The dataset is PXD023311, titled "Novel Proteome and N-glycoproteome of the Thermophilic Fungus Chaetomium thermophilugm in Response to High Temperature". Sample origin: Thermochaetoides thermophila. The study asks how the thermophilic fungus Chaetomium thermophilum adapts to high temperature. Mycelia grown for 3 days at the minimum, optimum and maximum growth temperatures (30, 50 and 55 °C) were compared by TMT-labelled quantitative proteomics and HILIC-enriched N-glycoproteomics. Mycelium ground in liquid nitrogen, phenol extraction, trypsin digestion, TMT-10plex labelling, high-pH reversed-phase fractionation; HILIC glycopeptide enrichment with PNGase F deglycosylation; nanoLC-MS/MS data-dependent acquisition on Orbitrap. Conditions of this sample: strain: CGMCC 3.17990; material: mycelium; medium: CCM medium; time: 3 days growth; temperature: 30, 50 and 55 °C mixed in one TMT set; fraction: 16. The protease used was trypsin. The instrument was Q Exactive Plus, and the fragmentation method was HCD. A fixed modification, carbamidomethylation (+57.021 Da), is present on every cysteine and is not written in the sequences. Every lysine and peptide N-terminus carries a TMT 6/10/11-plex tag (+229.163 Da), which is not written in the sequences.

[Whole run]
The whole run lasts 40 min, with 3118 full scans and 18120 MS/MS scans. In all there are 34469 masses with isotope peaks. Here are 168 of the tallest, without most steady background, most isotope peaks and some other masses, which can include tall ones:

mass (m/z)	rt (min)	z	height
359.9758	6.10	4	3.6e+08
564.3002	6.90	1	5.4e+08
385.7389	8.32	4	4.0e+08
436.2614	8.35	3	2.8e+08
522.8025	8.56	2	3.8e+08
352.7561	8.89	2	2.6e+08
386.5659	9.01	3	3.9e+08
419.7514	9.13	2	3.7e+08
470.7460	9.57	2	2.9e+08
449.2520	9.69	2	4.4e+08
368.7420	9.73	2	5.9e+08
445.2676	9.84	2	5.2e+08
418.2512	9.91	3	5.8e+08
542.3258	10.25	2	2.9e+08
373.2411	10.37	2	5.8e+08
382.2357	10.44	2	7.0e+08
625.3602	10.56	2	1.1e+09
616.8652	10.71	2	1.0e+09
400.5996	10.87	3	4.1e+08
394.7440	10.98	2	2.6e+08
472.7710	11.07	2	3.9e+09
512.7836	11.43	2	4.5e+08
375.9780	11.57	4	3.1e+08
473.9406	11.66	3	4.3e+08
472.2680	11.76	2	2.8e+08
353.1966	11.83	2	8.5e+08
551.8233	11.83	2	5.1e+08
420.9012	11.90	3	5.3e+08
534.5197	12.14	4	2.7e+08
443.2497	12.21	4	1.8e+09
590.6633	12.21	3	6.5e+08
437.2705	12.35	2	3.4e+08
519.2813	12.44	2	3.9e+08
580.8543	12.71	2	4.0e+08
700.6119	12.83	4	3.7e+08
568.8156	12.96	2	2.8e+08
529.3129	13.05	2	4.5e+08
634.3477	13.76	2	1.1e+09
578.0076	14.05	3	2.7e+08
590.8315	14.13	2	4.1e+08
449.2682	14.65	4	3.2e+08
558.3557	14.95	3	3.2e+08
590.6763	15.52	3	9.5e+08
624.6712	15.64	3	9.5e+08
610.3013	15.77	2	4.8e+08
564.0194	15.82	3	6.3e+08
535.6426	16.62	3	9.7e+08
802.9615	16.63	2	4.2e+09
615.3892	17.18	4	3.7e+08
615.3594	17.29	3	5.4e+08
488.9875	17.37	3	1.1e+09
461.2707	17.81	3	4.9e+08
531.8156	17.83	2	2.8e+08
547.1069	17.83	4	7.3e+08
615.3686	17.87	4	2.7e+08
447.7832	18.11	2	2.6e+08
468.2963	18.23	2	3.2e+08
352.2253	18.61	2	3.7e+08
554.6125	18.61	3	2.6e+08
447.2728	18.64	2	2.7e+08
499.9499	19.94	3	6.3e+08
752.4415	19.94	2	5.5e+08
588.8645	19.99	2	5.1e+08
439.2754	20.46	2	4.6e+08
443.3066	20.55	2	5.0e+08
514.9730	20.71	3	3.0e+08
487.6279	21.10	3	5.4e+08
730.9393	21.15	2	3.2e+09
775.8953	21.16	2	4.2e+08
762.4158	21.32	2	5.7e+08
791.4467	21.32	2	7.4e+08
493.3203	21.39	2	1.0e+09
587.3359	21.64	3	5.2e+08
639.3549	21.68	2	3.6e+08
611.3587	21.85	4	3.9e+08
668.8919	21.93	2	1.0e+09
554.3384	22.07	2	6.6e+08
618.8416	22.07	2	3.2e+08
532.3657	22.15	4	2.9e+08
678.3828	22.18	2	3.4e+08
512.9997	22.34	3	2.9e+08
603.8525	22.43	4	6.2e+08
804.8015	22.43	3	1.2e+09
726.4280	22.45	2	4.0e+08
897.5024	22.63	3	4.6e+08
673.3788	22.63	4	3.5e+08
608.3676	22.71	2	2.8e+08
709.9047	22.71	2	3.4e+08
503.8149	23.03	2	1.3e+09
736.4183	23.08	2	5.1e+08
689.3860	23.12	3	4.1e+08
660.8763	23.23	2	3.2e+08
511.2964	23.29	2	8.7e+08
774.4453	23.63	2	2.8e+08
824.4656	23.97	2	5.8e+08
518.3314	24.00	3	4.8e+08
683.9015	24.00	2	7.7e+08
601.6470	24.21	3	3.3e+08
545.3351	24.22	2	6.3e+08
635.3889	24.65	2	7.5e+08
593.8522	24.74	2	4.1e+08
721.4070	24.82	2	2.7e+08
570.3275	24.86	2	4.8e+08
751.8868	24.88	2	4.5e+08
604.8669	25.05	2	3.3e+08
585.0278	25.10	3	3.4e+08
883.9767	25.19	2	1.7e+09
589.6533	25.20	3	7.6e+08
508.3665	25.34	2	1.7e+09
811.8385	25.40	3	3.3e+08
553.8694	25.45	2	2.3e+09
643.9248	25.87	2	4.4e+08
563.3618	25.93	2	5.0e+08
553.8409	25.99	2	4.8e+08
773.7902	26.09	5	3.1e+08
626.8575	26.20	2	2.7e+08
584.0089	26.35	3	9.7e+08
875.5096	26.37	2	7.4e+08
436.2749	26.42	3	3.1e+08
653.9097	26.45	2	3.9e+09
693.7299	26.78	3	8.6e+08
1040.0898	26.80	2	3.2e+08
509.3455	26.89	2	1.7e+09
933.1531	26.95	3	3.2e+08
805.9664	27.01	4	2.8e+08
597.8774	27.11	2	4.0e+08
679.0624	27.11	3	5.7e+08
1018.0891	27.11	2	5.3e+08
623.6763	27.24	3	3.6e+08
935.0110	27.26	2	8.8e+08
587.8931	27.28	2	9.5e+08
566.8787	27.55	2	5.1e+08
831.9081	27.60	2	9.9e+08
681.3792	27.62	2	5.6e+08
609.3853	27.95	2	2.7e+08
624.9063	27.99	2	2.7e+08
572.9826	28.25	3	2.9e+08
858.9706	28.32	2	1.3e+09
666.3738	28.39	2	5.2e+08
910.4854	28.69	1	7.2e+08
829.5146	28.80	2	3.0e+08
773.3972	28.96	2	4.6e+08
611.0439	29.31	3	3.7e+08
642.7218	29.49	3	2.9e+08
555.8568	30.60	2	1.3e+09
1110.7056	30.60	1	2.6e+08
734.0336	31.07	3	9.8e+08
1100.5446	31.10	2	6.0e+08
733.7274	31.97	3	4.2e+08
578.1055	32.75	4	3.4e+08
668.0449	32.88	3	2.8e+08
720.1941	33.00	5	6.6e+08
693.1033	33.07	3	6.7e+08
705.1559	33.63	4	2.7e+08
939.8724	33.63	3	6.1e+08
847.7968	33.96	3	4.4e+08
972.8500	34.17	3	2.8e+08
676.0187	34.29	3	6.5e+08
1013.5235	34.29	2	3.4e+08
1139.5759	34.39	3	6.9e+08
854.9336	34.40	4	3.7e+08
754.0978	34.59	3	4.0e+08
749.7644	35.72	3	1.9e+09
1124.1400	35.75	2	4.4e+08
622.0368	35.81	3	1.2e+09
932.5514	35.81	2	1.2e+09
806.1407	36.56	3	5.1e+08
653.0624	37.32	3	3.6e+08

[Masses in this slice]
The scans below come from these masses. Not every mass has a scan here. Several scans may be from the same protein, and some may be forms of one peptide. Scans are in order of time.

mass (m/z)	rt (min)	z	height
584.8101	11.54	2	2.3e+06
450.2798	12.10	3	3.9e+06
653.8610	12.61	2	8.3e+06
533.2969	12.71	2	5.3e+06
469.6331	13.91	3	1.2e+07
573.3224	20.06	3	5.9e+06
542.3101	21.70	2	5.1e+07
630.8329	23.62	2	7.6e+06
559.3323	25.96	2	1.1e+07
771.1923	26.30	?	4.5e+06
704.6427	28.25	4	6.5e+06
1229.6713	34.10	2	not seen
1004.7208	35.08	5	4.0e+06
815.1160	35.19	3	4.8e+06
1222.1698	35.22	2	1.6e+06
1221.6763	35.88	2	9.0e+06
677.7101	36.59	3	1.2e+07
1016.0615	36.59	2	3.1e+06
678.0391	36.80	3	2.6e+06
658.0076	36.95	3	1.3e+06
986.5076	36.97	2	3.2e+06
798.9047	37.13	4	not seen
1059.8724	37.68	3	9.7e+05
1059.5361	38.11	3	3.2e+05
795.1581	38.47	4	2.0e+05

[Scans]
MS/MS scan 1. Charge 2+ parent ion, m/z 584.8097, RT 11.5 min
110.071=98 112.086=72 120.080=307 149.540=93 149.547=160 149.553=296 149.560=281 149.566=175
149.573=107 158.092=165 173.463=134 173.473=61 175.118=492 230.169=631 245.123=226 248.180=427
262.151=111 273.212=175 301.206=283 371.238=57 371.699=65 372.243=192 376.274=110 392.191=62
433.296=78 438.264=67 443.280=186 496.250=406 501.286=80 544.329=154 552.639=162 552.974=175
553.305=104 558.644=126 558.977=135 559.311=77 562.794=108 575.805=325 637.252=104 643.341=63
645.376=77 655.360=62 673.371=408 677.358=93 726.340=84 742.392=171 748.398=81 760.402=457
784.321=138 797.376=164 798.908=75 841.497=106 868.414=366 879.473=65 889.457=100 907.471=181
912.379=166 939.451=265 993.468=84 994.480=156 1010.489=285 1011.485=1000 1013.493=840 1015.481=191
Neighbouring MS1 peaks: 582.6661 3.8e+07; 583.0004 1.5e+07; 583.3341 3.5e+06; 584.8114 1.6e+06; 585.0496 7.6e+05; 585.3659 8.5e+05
Peptide matches:
* AAATESFSR, 0.99
Matched peaks:
175.118  y1
262.151  y2
496.250  y4
726.340  y6
797.376  y7
868.414  y8
301.206  b1
372.243  b2
443.280  b3
544.329  b4
673.371  b5
760.402  b6
907.471  b7
158.092  y1-NH3
245.123  y2-NH3
392.191  y3-NH3
655.360  b5-H2O
742.392  b6-H2O
889.457  b7-H2O
273.212  a1
645.376  a5
879.473  a7
575.805  prec-H2O++
112.086  imm(R-NH3)
120.080  imm(F)
230.169  whole tag

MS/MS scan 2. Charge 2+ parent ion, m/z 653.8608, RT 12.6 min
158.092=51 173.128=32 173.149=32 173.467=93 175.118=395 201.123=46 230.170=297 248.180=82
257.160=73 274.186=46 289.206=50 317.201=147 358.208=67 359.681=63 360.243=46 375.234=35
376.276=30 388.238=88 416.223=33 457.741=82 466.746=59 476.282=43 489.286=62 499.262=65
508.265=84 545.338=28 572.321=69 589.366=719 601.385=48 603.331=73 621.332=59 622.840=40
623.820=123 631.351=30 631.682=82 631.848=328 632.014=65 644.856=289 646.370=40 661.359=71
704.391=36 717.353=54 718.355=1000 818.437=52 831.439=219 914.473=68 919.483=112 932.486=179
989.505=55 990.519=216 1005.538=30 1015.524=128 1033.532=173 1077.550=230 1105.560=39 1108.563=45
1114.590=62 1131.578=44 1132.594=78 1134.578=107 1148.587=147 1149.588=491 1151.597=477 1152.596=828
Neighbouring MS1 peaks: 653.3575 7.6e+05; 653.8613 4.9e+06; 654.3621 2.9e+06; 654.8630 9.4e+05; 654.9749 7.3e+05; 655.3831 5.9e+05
Peptide matches:
* SATNDLTTVR, 0.99
Matched peaks:
175.118  y1
274.186  y2
375.234  y3
476.282  y4
589.366  y5
704.391  y6
818.437  y7
919.483  y8
990.519  y9
317.201  b1
388.238  b2
489.286  b3
603.331  b4
718.355  b5
831.439  b6
932.486  b7
1033.532  b8
1132.594  b9
158.092  y1-NH3
257.160  y2-NH3
358.208  y3-NH3
914.473  b7-H2O
1015.524  b8-H2O
1114.590  b9-H2O
289.206  a1
360.243  a2
1005.538  a8
644.856  prec-H2O++
173.128  internal TV-CO
201.123  internal TV
230.170  whole tag

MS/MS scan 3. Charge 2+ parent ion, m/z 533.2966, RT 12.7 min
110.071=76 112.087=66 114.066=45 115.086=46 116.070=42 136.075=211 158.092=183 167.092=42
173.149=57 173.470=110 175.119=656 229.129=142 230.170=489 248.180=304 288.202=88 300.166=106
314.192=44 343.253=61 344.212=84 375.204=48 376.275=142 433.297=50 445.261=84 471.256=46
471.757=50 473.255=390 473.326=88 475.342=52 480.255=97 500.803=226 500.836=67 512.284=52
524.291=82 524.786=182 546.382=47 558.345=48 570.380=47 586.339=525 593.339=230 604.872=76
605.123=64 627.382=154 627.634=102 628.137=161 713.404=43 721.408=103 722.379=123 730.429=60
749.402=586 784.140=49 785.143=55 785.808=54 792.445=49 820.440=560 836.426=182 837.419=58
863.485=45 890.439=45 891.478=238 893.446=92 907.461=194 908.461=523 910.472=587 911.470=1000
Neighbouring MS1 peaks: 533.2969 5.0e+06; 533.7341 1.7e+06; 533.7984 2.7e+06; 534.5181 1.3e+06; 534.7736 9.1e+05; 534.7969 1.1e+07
Peptide matches:
* NELYAAR, 0.99
Matched peaks:
175.119  y1
480.255  y4
593.339  y5
722.379  y6
344.212  b1
473.255  b2
586.339  b3
749.402  b4
820.440  b5
891.478  b6
158.092  y1-NH3
229.129  y2-NH3
300.166  y3-NH3
445.261  a2
558.345  a3
721.408  a4
792.445  a5
863.485  a6
524.291  prec-H2O++
524.786  prec-NH3++
112.087  imm(R-NH3)
136.075  imm(Y)
230.170  whole tag

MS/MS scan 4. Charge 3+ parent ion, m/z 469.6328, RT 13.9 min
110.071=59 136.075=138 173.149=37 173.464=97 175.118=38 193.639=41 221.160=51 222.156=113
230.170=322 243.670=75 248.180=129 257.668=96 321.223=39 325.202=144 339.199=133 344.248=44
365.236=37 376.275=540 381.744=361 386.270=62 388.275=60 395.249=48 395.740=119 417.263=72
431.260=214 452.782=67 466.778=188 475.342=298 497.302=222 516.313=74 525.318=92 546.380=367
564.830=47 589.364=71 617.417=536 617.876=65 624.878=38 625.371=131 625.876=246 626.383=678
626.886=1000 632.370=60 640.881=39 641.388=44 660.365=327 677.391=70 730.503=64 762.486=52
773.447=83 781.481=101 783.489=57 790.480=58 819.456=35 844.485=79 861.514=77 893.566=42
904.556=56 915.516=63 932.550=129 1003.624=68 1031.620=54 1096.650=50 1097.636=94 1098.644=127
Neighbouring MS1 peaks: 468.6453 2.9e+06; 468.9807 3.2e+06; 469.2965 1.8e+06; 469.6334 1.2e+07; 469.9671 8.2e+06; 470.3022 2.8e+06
Peptide matches:
* RQYIAAVK, 0.99
Matched peaks:
376.275  y1
475.342  y2
546.380  y3
617.417  y4
730.503  y5
893.566  y6
386.270  b1
193.639  b1++
257.668  b2++
677.391  b3
339.199  b3++
790.480  b4
395.740  b4++
861.514  b5
431.260  b5++
932.550  b6
466.778  b6++
1031.620  b7
516.313  b7++
497.302  b2-NH3
660.365  b3-NH3
773.447  b4-NH3
844.485  b5-NH3
915.516  b6-NH3
762.486  a4
904.556  a6
1003.624  a7
136.075  imm(Y)
230.170  whole tag

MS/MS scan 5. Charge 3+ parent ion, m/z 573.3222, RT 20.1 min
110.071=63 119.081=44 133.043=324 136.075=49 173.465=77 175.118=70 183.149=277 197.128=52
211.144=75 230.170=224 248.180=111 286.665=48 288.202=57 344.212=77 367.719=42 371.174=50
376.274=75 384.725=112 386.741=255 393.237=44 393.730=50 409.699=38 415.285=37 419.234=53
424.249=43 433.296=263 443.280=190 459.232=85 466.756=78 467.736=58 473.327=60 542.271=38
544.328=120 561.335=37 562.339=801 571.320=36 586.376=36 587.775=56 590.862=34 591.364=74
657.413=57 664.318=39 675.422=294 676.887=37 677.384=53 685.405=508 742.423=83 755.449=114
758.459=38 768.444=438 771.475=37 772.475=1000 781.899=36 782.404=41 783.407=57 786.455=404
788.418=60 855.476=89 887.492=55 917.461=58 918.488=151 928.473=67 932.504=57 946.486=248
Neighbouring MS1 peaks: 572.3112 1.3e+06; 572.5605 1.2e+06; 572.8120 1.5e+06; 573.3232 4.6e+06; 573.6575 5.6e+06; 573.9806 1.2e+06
Peptide matches: unassigned

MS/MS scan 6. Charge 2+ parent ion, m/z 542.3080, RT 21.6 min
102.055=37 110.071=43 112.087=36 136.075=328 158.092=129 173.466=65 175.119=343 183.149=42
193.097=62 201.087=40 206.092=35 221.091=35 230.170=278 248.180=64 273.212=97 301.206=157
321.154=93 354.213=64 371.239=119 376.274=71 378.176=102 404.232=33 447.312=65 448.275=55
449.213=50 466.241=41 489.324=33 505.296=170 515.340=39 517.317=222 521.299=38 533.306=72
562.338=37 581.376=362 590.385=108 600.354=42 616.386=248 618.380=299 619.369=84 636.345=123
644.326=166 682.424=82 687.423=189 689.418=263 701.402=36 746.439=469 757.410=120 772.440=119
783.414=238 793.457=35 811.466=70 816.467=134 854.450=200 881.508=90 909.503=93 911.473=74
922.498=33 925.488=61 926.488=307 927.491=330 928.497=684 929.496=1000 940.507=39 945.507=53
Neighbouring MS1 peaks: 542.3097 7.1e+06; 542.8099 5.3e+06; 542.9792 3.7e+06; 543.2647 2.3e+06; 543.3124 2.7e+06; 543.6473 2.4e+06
Peptide matches:
* AFGLAGYR, 0.99
Matched peaks:
175.119  y1
466.241  y4
636.345  y6
783.414  y7
301.206  b1
448.275  b2
505.296  b3
618.380  b4
689.418  b5
746.439  b6
909.503  b7
158.092  y1-NH3
321.154  y2-NH3
378.176  y3-NH3
449.213  y4-NH3
273.212  a1
590.385  a4
881.508  a7
533.306  prec-H2O++
112.087  imm(R-NH3)
136.075  imm(Y)
230.170  whole tag
Probable co-eluting peptide: SSLVAEETPLPVR, charge 3, m/z 542.98; its peaks: y3 371.239, b2 404.232, b3 517.317, y5 581.376, b4 616.386, y6 682.424, b5 687.423, y7 811.466, b6 816.467, y8 940.507, b7 945.507

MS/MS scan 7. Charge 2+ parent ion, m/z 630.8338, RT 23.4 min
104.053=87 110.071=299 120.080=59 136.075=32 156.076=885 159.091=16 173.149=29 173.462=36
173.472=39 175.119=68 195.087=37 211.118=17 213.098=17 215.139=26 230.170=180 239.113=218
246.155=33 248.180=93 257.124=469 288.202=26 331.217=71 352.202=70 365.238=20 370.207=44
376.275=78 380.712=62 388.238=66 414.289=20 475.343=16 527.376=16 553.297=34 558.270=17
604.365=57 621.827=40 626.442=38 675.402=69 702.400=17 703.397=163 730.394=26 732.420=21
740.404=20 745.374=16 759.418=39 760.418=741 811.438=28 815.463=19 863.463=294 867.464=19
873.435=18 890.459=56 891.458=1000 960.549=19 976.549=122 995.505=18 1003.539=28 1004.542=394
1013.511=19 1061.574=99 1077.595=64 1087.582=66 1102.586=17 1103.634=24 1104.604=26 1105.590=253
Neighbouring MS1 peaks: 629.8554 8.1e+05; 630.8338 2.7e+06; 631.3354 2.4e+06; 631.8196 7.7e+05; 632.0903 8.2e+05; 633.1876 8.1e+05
Peptide matches:
* TGPFAGMITH, 0.99
Matched peaks:
156.076  y1
257.124  y2
370.207  y3
558.270  y5
873.435  y8
331.217  b1
388.238  b2
703.397  b5
760.418  b6
891.458  b7
1004.542  b8
1105.590  b9
239.113  y2-H2O
352.202  y3-H2O
1087.582  b9-H2O
675.402  a5
732.420  a6
863.463  a7
976.549  a8
1077.595  a9
621.827  prec-H2O++
215.139  internal IT
104.053  imm(M)
110.071  imm(H)
120.080  imm(F)
230.170  whole tag

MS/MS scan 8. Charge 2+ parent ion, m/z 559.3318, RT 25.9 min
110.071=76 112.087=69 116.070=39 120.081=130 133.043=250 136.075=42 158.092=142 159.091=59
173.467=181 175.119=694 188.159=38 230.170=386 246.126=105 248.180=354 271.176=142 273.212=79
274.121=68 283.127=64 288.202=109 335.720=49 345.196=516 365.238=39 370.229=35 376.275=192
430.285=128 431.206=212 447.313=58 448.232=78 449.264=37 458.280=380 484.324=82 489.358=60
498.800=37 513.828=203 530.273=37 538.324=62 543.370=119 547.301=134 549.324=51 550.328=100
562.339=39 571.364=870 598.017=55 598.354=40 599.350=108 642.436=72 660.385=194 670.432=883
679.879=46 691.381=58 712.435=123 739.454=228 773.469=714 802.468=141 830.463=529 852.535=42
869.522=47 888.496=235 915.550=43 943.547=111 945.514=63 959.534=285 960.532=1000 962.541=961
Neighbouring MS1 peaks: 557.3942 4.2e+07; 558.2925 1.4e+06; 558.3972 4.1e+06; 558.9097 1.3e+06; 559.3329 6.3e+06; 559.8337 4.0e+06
Peptide matches:
* DLLVCLR, 0.99
Matched peaks:
175.119  y1
288.202  y2
448.232  y3
547.301  y4
660.385  y5
773.469  y6
345.196  b1
458.280  b2
571.364  b3
670.432  b4
830.463  b5
943.547  b6
158.092  y1-NH3
271.176  y2-NH3
431.206  y3-NH3
530.273  y4-NH3
430.285  a2
543.370  a3
642.436  a4
802.468  a5
915.550  a6
550.328  prec-H2O++
246.126  internal CL-CO
274.121  internal CL
112.087  imm(R-NH3)
133.043  imm(C(cam))
230.170  whole tag

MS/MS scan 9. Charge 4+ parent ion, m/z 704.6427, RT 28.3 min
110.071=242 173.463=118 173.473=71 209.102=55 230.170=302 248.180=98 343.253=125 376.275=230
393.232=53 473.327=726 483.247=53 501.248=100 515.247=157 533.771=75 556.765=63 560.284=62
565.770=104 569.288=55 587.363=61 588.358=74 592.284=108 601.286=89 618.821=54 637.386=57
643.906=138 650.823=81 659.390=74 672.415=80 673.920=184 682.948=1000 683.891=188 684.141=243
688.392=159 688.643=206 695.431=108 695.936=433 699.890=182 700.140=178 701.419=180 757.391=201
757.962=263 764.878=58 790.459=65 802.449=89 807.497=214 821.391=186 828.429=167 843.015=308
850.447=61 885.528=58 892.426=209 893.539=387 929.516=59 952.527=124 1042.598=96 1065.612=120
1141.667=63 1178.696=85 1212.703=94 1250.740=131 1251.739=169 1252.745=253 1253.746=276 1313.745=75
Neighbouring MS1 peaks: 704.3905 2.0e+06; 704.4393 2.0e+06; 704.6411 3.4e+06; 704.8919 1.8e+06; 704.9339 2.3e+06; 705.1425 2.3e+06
Peptide matches:
* ISM[Oxidation]EDAHTAVLDLLKDDPK selected as M+1, 0.99
Matched peaks:
376.275  y1
473.327  y2
588.358  y3
587.363  y6++
643.906  y7++
701.419  y8++
757.962  y9++
807.497  y10++
843.015  y11++
893.539  y12++
343.253  b1
821.391  b5
892.426  b6
515.247  b7++
565.770  b8++
601.286  b9++
650.823  b10++
764.878  b12++
757.391  b5-CH4SO
828.429  b6-CH4SO
556.765  b8-H2O++
592.284  b9-H2O++
688.392  prec-CH4SO++++
699.890  prec-H2O++++
700.140  prec-NH3++++
209.102  internal AH
110.071  imm(H)
230.170  whole tag
688.643  prec-CH4SO++++ 13C

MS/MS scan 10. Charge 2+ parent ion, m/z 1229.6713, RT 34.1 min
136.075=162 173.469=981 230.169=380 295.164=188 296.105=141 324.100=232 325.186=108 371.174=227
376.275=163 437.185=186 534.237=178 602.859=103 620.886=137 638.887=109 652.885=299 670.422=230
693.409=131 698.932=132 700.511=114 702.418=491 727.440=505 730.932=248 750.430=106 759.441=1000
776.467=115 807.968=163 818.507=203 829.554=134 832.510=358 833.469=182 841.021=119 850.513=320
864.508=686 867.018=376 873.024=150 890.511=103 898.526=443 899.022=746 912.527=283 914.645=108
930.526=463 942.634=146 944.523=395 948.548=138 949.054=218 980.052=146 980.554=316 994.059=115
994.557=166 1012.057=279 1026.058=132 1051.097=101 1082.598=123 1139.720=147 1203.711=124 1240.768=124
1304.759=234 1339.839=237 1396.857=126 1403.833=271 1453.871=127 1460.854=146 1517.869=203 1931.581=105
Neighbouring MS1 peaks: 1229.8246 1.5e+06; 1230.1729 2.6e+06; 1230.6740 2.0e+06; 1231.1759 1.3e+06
Peptide matches:
* IKELM[Oxidation]NTVGGPLCYIYI, 0.99
Matched peaks:
295.164  y2
700.511  b2
829.554  b3
942.634  b4
1203.711  b6
1304.759  b7
1403.833  b8
702.418  b8++
1460.854  b9
730.932  b9++
1517.869  b10
759.441  b10++
807.968  b11++
864.508  b12++
944.523  b13++
1026.058  b14++
1082.598  b15++
1139.720  b6-CH4SO
1240.768  b7-CH4SO
1339.839  b8-CH4SO
693.409  b8-H2O++
1396.857  b9-CH4SO
1453.871  b10-CH4SO
750.430  b10-H2O++
914.645  a4
325.186  internal GGPL
371.174  internal PLC
437.185  internal LCY
534.237  internal PLCY
136.075  imm(Y)
230.169  whole tag

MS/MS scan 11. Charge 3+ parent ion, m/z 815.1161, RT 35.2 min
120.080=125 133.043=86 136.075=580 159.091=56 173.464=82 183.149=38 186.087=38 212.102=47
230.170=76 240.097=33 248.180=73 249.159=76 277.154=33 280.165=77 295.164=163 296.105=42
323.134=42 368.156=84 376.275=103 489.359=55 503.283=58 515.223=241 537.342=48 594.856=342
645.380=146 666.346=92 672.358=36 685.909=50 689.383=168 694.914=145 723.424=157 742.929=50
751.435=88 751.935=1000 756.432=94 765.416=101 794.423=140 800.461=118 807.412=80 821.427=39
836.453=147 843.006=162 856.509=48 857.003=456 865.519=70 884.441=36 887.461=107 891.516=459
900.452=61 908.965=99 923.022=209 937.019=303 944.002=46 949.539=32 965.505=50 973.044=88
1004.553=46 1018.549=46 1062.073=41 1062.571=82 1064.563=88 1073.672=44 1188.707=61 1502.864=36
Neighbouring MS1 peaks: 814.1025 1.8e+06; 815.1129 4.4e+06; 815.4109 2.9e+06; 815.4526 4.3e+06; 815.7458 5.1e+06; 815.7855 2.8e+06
Against scan 10, the neutral mass is about 15.00 Da lighter. The peaks in common include scan 10's y2. Shifted by that mass, divided by the ion's charge: that scan's b6 to 1188.707, b8++ to 694.914, b9++ to 723.424, b10 to 1502.864, b10++ to 751.935.
Peptide matches:
* IKELMN[Deamidated]TVGGPLCYIYI, 0.99
Matched peaks:
295.164  y2
1073.672  b5
537.342  b5++
1188.707  b6
594.856  b6++
645.380  b7++
694.914  b8++
723.424  b9++
1502.864  b10
751.935  b10++
800.461  b11++
857.003  b12++
937.019  b13++
1018.549  b14++
277.154  y2-H2O
685.909  b8-H2O++
742.929  b10-H2O++
212.102  internal GGP
133.043  imm(C(cam))
136.075  imm(Y)
230.170  whole tag

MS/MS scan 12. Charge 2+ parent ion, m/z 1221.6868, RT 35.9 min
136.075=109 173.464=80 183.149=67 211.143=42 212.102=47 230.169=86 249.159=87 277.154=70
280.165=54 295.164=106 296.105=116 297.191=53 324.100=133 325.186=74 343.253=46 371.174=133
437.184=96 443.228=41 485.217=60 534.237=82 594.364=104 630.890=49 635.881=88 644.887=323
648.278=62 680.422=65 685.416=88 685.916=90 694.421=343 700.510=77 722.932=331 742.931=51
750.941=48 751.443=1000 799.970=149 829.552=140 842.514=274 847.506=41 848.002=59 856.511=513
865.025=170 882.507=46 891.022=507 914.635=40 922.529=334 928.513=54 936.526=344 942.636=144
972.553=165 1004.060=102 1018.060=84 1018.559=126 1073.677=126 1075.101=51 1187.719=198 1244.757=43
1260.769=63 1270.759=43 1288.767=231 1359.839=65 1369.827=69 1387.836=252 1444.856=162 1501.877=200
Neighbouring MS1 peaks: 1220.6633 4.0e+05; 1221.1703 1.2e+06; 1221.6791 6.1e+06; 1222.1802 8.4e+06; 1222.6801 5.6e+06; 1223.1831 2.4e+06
Relative to scan 11, the neutral mass is about 0.97 Da lighter. The peaks in common include scan 11's b5 and y2. Shifted by that mass, divided by the ion's charge: scan 11's b6 to 1187.719, b8++ to 694.421, b9++ to 722.932, b10 to 1501.877, b10++ to 751.443.
Peptide matches:
* IKELMNTVGGPLCYIYI, 0.90
Matched peaks:
295.164  y2
343.253  b1
700.510  b2
829.552  b3
942.636  b4
1073.677  b5
1187.719  b6
1288.767  b7
1387.836  b8
694.421  b8++
1444.856  b9
722.932  b9++
1501.877  b10
751.443  b10++
799.970  b11++
856.511  b12++
936.526  b13++
1018.060  b14++
277.154  y2-H2O
1270.759  b7-H2O
1369.827  b8-H2O
685.416  b8-H2O++
742.931  b10-NH3++
847.506  b12-H2O++
848.002  b12-NH3++
1260.769  a7
1359.839  a8
183.149  internal PL-CO
211.143  internal PL
212.102  internal GGP
296.105  internal CY-CO
324.100  internal CY
325.186  internal GGPL
371.174  internal PLC
437.184  internal LCY
534.237  internal PLCY
136.075  imm(Y)
230.169  whole tag
685.916  b8-H2O++ 13C
1018.559  b14++ 13C

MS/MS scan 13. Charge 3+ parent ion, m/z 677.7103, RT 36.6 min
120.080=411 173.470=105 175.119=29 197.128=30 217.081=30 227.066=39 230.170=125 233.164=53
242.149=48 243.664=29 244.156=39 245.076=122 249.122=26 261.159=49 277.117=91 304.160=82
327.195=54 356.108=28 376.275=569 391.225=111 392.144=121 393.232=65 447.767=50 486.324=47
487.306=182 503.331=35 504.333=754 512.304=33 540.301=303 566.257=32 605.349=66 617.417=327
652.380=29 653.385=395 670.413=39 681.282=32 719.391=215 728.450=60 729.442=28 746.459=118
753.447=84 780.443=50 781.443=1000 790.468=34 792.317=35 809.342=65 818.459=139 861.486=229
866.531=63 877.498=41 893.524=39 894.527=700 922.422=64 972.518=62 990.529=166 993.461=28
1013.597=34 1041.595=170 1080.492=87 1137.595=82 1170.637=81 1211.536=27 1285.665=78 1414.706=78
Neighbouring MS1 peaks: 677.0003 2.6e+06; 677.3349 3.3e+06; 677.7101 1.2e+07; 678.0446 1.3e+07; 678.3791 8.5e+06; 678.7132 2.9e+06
Peptide matches:
* YFIQLFEDELQK, 0.99
Matched peaks:
376.275  y1
504.333  y2
617.417  y3
746.459  y4
861.486  y5
990.529  y6
1137.595  y7
393.232  b1
540.301  b2
653.385  b3
781.443  b4
894.527  b5
1041.595  b6
1170.637  b7
1285.665  b8
1414.706  b9
486.324  y2-H2O
487.306  y2-NH3
244.156  y2-NH3++
728.450  y4-H2O
972.518  y6-H2O
877.498  b5-NH3
512.304  a2
753.447  a4
866.531  a5
1013.597  a6
217.081  internal ED-CO
227.066  internal ED-H2O
233.164  internal FI-CO
242.149  internal IQ
245.076  internal ED
249.122  internal FE-CO
261.159  internal FI
277.117  internal FE
392.144  internal FED
120.080  imm(F)
230.170  whole tag
Probable co-eluting peptide: FIDNVMSALQDFDER, charge 3, m/z 677.00; its peaks: y1 175.119, y2 304.160, y4 566.257, b3 605.349, y5 681.282, b4 719.391, y6 809.342, b5 818.459, y7 922.422, y8 993.461, y9 1080.492, y10 1211.536

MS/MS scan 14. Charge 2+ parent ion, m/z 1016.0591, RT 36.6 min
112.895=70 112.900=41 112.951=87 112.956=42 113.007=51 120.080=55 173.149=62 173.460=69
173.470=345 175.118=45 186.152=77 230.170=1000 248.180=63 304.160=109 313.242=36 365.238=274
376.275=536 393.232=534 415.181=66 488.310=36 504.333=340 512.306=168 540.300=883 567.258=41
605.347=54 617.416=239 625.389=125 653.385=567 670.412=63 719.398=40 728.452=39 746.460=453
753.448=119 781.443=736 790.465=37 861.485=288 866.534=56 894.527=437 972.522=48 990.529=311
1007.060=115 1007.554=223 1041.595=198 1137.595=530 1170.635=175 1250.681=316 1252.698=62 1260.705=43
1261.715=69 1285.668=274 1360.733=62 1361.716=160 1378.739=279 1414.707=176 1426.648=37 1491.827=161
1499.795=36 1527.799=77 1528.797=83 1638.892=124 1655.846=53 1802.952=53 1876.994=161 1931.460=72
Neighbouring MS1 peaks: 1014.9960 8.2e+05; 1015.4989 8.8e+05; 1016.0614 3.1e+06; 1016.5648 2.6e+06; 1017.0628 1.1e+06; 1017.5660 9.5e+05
Same neutral mass as scan 13, at another charge and at about the same time. The peaks in common include that scan's b9, y1, y2, y3, y4, y5, y6 and y7.
Peptide matches:
* YFIQLFEDELQK, 0.99
Matched peaks:
376.275  y1
504.333  y2
617.416  y3
746.460  y4
861.485  y5
990.529  y6
1137.595  y7
1250.681  y8
1378.739  y9
1491.827  y10
1638.892  y11
393.232  b1
540.300  b2
653.385  b3
781.443  b4
894.527  b5
1041.595  b6
1170.635  b7
1285.668  b8
1414.707  b9
1527.799  b10
1655.846  b11
728.452  y4-H2O
972.522  y6-H2O
1360.733  y9-H2O
1361.716  y9-NH3
365.238  a1
512.306  a2
625.389  a3
753.448  a4
866.534  a5
1499.795  a10
1007.060  prec-H2O++
1007.554  prec-NH3++
120.080  imm(F)
230.170  whole tag
1528.797  b10 13C

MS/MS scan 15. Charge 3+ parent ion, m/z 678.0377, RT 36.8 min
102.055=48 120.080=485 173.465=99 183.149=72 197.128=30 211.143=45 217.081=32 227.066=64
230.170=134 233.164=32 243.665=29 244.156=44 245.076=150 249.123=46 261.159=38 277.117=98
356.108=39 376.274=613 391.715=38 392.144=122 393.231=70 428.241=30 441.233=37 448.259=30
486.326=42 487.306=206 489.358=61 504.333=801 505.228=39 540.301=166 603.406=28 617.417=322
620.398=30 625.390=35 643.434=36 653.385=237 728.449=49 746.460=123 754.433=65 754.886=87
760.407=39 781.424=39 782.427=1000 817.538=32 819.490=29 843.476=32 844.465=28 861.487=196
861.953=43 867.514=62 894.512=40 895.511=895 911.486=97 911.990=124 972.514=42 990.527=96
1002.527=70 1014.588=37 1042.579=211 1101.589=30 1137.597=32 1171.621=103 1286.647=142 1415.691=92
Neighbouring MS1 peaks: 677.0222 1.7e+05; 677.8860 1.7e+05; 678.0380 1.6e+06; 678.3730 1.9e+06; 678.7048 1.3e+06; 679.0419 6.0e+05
Relative to scan 13, the neutral mass is about 0.98 Da heavier. Recurring here: scan 13's b3, y1, y2, y3, y4, y5, y6 and y7. Shifted by that mass: scan 13's b4 to 782.427, b5 to 895.511, b6 to 1042.579, b7 to 1171.621, b8 to 1286.647.
Peptide matches:
* YFIQ[Deamidated]LFEDELQK, 0.99
Matched peaks:
376.274  y1
504.333  y2
617.417  y3
746.460  y4
861.487  y5
990.527  y6
1137.597  y7
393.231  b1
540.301  b2
653.385  b3
782.427  b4
895.511  b5
1042.579  b6
1171.621  b7
1286.647  b8
1415.691  b9
486.326  y2-H2O
487.306  y2-NH3
244.156  y2-NH3++
728.449  y4-H2O
843.476  y5-H2O
844.465  y5-NH3
972.514  y6-H2O
625.390  a3
754.433  a4
867.514  a5
1014.588  a6
217.081  internal ED-CO
227.066  internal ED-H2O
233.164  internal FI-CO
245.076  internal ED
249.123  internal FE-CO
261.159  internal FI
277.117  internal FE
392.144  internal FED
505.228  internal LFED
102.055  imm(E)
120.080  imm(F)
230.170  whole tag

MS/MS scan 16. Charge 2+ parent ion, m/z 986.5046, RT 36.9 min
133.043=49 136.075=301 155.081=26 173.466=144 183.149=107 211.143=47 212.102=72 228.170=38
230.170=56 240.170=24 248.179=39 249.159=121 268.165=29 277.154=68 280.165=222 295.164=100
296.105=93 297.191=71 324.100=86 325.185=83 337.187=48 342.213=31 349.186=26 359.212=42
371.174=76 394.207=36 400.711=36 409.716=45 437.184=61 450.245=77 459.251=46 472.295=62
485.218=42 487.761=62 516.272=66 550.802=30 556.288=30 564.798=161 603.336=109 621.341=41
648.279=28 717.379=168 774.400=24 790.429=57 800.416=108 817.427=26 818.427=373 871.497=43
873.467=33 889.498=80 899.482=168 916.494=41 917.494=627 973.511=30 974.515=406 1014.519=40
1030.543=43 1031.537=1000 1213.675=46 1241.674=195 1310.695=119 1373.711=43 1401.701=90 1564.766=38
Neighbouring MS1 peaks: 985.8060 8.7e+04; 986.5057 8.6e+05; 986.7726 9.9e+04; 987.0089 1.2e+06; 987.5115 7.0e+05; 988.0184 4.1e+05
Compared with scan 11, the neutral mass is about 471.33 Da lighter. The peaks in common include that scan's y2. Moved by the same mass: scan 11's b6 to 717.379 (b4 here), b10 to 1031.537 (b8 here).
Peptide matches:
* ELMNTVGGPLCYIYI, 0.99
Matched peaks:
295.164  y2
359.212  b1
472.295  b2
603.336  b3
717.379  b4
818.427  b5
917.494  b6
974.515  b7
1031.537  b8
1241.674  b10
1401.701  b11
1564.766  b12
277.154  y2-H2O
800.416  b5-H2O
899.482  b6-H2O
1014.519  b8-NH3
790.429  a5
889.498  a6
1213.675  a10
1373.711  a11
155.081  internal GP
183.149  internal PL-CO
211.143  internal PL
212.102  internal GGP
268.165  internal GPL
296.105  internal CY-CO
324.100  internal CY
325.185  internal GGPL
371.174  internal PLC
437.184  internal LCY
133.043  imm(C(cam))
136.075  imm(Y)
230.170  whole tag

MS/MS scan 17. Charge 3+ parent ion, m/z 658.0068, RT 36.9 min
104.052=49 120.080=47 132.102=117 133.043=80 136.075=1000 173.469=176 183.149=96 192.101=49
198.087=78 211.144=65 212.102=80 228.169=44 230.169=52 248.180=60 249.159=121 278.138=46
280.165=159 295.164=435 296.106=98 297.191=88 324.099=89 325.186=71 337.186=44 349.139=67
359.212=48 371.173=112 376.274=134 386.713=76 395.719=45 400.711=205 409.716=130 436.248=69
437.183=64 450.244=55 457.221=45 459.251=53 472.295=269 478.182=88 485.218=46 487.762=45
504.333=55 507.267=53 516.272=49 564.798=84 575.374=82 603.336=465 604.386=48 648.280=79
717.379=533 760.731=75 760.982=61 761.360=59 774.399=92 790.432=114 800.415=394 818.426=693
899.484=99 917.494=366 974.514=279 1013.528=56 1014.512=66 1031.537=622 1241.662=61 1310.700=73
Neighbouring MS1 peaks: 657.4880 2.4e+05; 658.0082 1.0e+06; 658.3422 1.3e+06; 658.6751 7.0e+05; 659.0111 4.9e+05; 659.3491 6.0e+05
Same neutral mass as scan 16, in a different charge state and at about the same time. The peaks in common include scan 16's b3, b4, b5, b6, b7, b8, b10 and y2.
Peptide matches:
* ELMNTVGGPLCYIYI, 0.99
Matched peaks:
132.102  y1
295.164  y2
359.212  b1
472.295  b2
603.336  b3
717.379  b4
818.426  b5
917.494  b6
974.514  b7
1031.537  b8
1241.662  b10
800.415  b5-H2O
899.484  b6-H2O
1013.528  b8-H2O
1014.512  b8-NH3
790.432  a5
183.149  internal PL-CO
211.144  internal PL
212.102  internal GGP
296.106  internal CY-CO
324.099  internal CY
325.186  internal GGPL
371.173  internal PLC
437.183  internal LCY
104.052  imm(M)
133.043  imm(C(cam))
136.075  imm(Y)
230.169  whole tag

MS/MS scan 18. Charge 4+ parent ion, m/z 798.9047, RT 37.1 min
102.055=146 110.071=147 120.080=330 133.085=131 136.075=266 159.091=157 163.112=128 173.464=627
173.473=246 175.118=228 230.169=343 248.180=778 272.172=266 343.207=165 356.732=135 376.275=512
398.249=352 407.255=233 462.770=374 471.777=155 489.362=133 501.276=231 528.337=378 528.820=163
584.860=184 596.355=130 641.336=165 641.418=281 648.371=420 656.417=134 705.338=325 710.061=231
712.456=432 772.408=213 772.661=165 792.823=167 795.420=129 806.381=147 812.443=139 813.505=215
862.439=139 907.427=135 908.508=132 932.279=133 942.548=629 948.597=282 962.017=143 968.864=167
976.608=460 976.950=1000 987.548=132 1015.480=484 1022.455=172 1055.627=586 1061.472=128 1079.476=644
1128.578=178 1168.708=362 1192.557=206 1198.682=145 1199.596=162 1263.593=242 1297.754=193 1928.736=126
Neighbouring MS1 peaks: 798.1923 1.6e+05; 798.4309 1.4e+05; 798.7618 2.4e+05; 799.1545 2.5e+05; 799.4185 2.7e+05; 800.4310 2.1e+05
Peptide matches:
* VAQIATELLEM[Oxidation]GADEIALGDTTGM[Oxidation]GTAPR, 0.99
Matched peaks:
175.118  y1
272.172  y2
343.207  y3
501.276  y5
705.338  y7
806.381  y8
907.427  y9
1022.455  y10
1079.476  y11
1192.557  y12
1263.593  y13
528.337  b3
641.418  b4
712.456  b5
813.505  b6
942.548  b7
1055.627  b8
1168.708  b9
1297.754  b10
641.336  y7-CH4SO
1015.480  y11-CH4SO
1061.472  y11-H2O
1199.596  y13-CH4SO
102.055  imm(E)
230.169  whole tag

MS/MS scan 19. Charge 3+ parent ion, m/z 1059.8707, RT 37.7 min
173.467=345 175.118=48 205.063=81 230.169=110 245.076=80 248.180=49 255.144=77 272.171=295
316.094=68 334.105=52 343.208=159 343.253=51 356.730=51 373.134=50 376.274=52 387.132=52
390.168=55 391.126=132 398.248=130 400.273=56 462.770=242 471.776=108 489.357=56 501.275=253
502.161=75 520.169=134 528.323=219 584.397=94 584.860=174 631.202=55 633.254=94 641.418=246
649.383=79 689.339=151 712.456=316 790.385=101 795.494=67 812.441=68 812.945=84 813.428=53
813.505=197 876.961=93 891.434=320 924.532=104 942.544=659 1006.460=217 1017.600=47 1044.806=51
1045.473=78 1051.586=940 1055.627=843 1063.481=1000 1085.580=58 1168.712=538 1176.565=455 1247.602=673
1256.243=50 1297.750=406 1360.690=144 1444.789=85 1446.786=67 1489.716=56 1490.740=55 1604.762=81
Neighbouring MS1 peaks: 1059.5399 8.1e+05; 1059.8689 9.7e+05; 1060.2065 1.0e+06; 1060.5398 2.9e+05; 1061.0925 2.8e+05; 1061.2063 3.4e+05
Peptide matches:
* VAQIATELLEM[Oxidation]GADEIALGDTTGMGTAPR selected as M+1, 0.99
Matched peaks:
175.118  y1
272.171  y2
343.208  y3
501.275  y5
689.339  y7
790.385  y8
891.434  y9
1006.460  y10
1063.481  y11
1176.565  y12
1247.602  y13
1360.690  y14
1489.716  y15
1604.762  y16
400.273  b2
641.418  b4
712.456  b5
813.505  b6
942.544  b7
1055.627  b8
1168.712  b9
1297.750  b10
1444.789  b11
255.144  y2-NH3
1045.473  y11-H2O
795.494  b6-H2O
924.532  b7-H2O
205.063  internal M[Oxidation]G
245.076  internal DE
316.094  internal EM[Oxidation]G-H2O
334.105  internal EM[Oxidation]G
373.134  internal GADE
390.168  internal LEM[Oxidation]
391.126  internal M[Oxidation]GAD
230.169  whole tag

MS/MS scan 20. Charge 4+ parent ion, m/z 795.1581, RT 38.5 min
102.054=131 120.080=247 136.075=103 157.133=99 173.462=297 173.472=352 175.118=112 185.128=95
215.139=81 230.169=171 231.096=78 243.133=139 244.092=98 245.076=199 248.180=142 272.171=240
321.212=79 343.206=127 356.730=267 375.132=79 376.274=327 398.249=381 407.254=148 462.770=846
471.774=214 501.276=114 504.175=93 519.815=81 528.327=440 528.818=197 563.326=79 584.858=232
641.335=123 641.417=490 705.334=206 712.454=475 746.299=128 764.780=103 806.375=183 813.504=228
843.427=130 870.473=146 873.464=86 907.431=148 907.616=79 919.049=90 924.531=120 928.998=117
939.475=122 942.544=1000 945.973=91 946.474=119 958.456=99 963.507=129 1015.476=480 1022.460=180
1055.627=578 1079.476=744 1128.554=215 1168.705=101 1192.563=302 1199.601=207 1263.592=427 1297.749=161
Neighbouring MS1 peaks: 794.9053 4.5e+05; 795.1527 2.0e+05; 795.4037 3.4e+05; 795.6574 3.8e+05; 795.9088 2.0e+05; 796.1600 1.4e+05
Peptide matches:
* VAQIATELLEMGADEIALGDTTGM[Oxidation]GTAPR selected as M+1, 0.99
Matched peaks:
175.118  y1
272.171  y2
343.206  y3
501.276  y5
705.334  y7
806.375  y8
907.431  y9
1022.460  y10
1079.476  y11
1192.563  y12
1263.592  y13
528.327  b3
641.417  b4
712.454  b5
813.504  b6
942.544  b7
1055.627  b8
1168.705  b9
1297.749  b10
641.335  y7-CH4SO
843.427  y9-CH4SO
958.456  y10-CH4SO
1015.476  y11-CH4SO
1128.554  y12-CH4SO
1199.601  y13-CH4SO
924.531  b7-H2O
157.133  internal IA-CO
185.128  internal IA
215.139  internal EL-CO
231.096  internal TE
243.133  internal EL
244.092  internal GAD
245.076  internal DE
375.132  internal MGAD
102.054  imm(E)
230.169  whole tag

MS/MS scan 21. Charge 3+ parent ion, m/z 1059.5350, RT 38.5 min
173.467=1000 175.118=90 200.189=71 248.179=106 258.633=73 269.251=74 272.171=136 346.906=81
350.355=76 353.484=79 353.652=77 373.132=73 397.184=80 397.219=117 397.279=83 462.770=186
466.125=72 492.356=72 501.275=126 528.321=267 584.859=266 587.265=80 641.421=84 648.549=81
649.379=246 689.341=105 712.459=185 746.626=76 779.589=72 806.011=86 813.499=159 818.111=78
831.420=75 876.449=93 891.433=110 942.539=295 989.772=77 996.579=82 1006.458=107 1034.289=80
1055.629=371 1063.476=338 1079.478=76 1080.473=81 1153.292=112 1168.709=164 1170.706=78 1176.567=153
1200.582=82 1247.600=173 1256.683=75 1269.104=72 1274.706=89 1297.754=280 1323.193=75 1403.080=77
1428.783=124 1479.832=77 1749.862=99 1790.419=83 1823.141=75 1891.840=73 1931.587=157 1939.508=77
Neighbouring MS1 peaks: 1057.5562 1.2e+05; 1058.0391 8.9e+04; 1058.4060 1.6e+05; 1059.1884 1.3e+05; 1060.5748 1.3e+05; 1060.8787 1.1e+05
Compared with scan 18, this peptide measures about 16.01 Da lighter. The peaks in common include that scan's b6, b7, b8, b9, b10, y1, y2 and y5. Moved by the same mass: that scan's y7 to 689.341, y9 to 891.433, y10 to 1006.458, y11 to 1063.476, y12 to 1176.567.
Peptide matches:
* VAQIATELLEM[Oxidation]GADEIALGDTTGMGTAPR, 0.99
Matched peaks:
175.118  y1
272.171  y2
501.275  y5
689.341  y7
891.433  y9
1006.458  y10
1063.476  y11
1176.567  y12
1247.600  y13
641.421  b4
712.459  b5
813.499  b6
942.539  b7
1055.629  b8
1168.709  b9
1297.754  b10
373.132  internal GADE

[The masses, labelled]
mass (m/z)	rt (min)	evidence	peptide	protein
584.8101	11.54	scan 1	AAATESFSR	hydroxymethylglutaryl-CoA lyase (G0S221)
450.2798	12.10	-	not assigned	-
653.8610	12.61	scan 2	SATNDLTTVR	Uncharacterized protein (G0SB79)
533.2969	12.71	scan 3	NELYAAR	Uncharacterized protein (G0SB79)
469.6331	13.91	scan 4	RQYIAAVK	Tyrosinase copper-binding domain-containing protein (G0S2W4)
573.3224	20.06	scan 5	not assigned	-
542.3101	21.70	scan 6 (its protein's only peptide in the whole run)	AFGLAGYR	Protein phosphatase 2C homolog 2 (G0SD91) (rests on one peptide)
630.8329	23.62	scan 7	TGPFAGMITH	Tyrosinase copper-binding domain-containing protein (G0S2W4)
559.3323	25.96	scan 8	DLLVCLR	hydroxymethylglutaryl-CoA lyase (G0S221)
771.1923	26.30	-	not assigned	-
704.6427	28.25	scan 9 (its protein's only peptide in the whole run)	ISM[Oxidation]EDAHTAVLDLLKDDPK selected as M+1	Protein phosphatase 2C homolog 2 (G0SD91) (rests on one peptide)
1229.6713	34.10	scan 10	IKELM[Oxidation]NTVGGPLCYIYI	Tyrosinase copper-binding domain-containing protein (G0S2W4)
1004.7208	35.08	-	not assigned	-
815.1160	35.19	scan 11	IKELMN[Deamidated]TVGGPLCYIYI	Tyrosinase copper-binding domain-containing protein (G0S2W4)
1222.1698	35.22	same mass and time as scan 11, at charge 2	IKELMN[Deamidated]TVGGPLCYIYI	Tyrosinase copper-binding domain-containing protein (G0S2W4)
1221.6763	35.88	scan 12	IKELMNTVGGPLCYIYI	Tyrosinase copper-binding domain-containing protein (G0S2W4)
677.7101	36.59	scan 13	YFIQLFEDELQK	Tyrosinase copper-binding domain-containing protein (G0S2W4)
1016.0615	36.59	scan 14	YFIQLFEDELQK	Tyrosinase copper-binding domain-containing protein (G0S2W4)
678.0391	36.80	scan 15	YFIQ[Deamidated]LFEDELQK	Tyrosinase copper-binding domain-containing protein (G0S2W4)
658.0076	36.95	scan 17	ELMNTVGGPLCYIYI	Tyrosinase copper-binding domain-containing protein (G0S2W4)
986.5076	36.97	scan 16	ELMNTVGGPLCYIYI	Tyrosinase copper-binding domain-containing protein (G0S2W4)
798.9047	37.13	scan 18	VAQIATELLEM[Oxidation]GADEIALGDTTGM[Oxidation]GTAPR	hydroxymethylglutaryl-CoA lyase (G0S221)
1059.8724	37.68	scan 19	VAQIATELLEM[Oxidation]GADEIALGDTTGMGTAPR selected as M+1	hydroxymethylglutaryl-CoA lyase (G0S221)
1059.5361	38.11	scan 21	VAQIATELLEM[Oxidation]GADEIALGDTTGMGTAPR	hydroxymethylglutaryl-CoA lyase (G0S221)
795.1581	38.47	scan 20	VAQIATELLEMGADEIALGDTTGM[Oxidation]GTAPR selected as M+1	hydroxymethylglutaryl-CoA lyase (G0S221)

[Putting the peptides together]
- Scans 1, 8, 18, 19, 20 and 21: 3 peptides of hydroxymethylglutaryl-CoA lyase (CTHT_0015700, G0S221, Chaetomium thermophilum). These scans cover residues 184-192, 247-275 and 278-284 of its 398 residues.
- Scans 2 and 3: 2 peptides of Uncharacterized protein (CTHT_0049200, G0SB79, Chaetomium thermophilum). These scans cover residues 210-219 and 227-233 of its 321 residues.
- Scans 4, 7, 10, 11, 12, 13, 14, 15, 16 and 17: 5 peptides of Tyrosinase copper-binding domain-containing protein (CTHT_0018720, G0S2W4, Chaetomium thermophilum). These scans cover residues 75-82, 129-140, 209-218 and 366-382 of its 382 residues.
- Scans 6 and 9: 2 peptides of Protein phosphatase 2C homolog 2 (CTHT_0050940, G0SD91, Chaetomium thermophilum). These scans cover residues 34-52 and 351-358 of its 437 residues.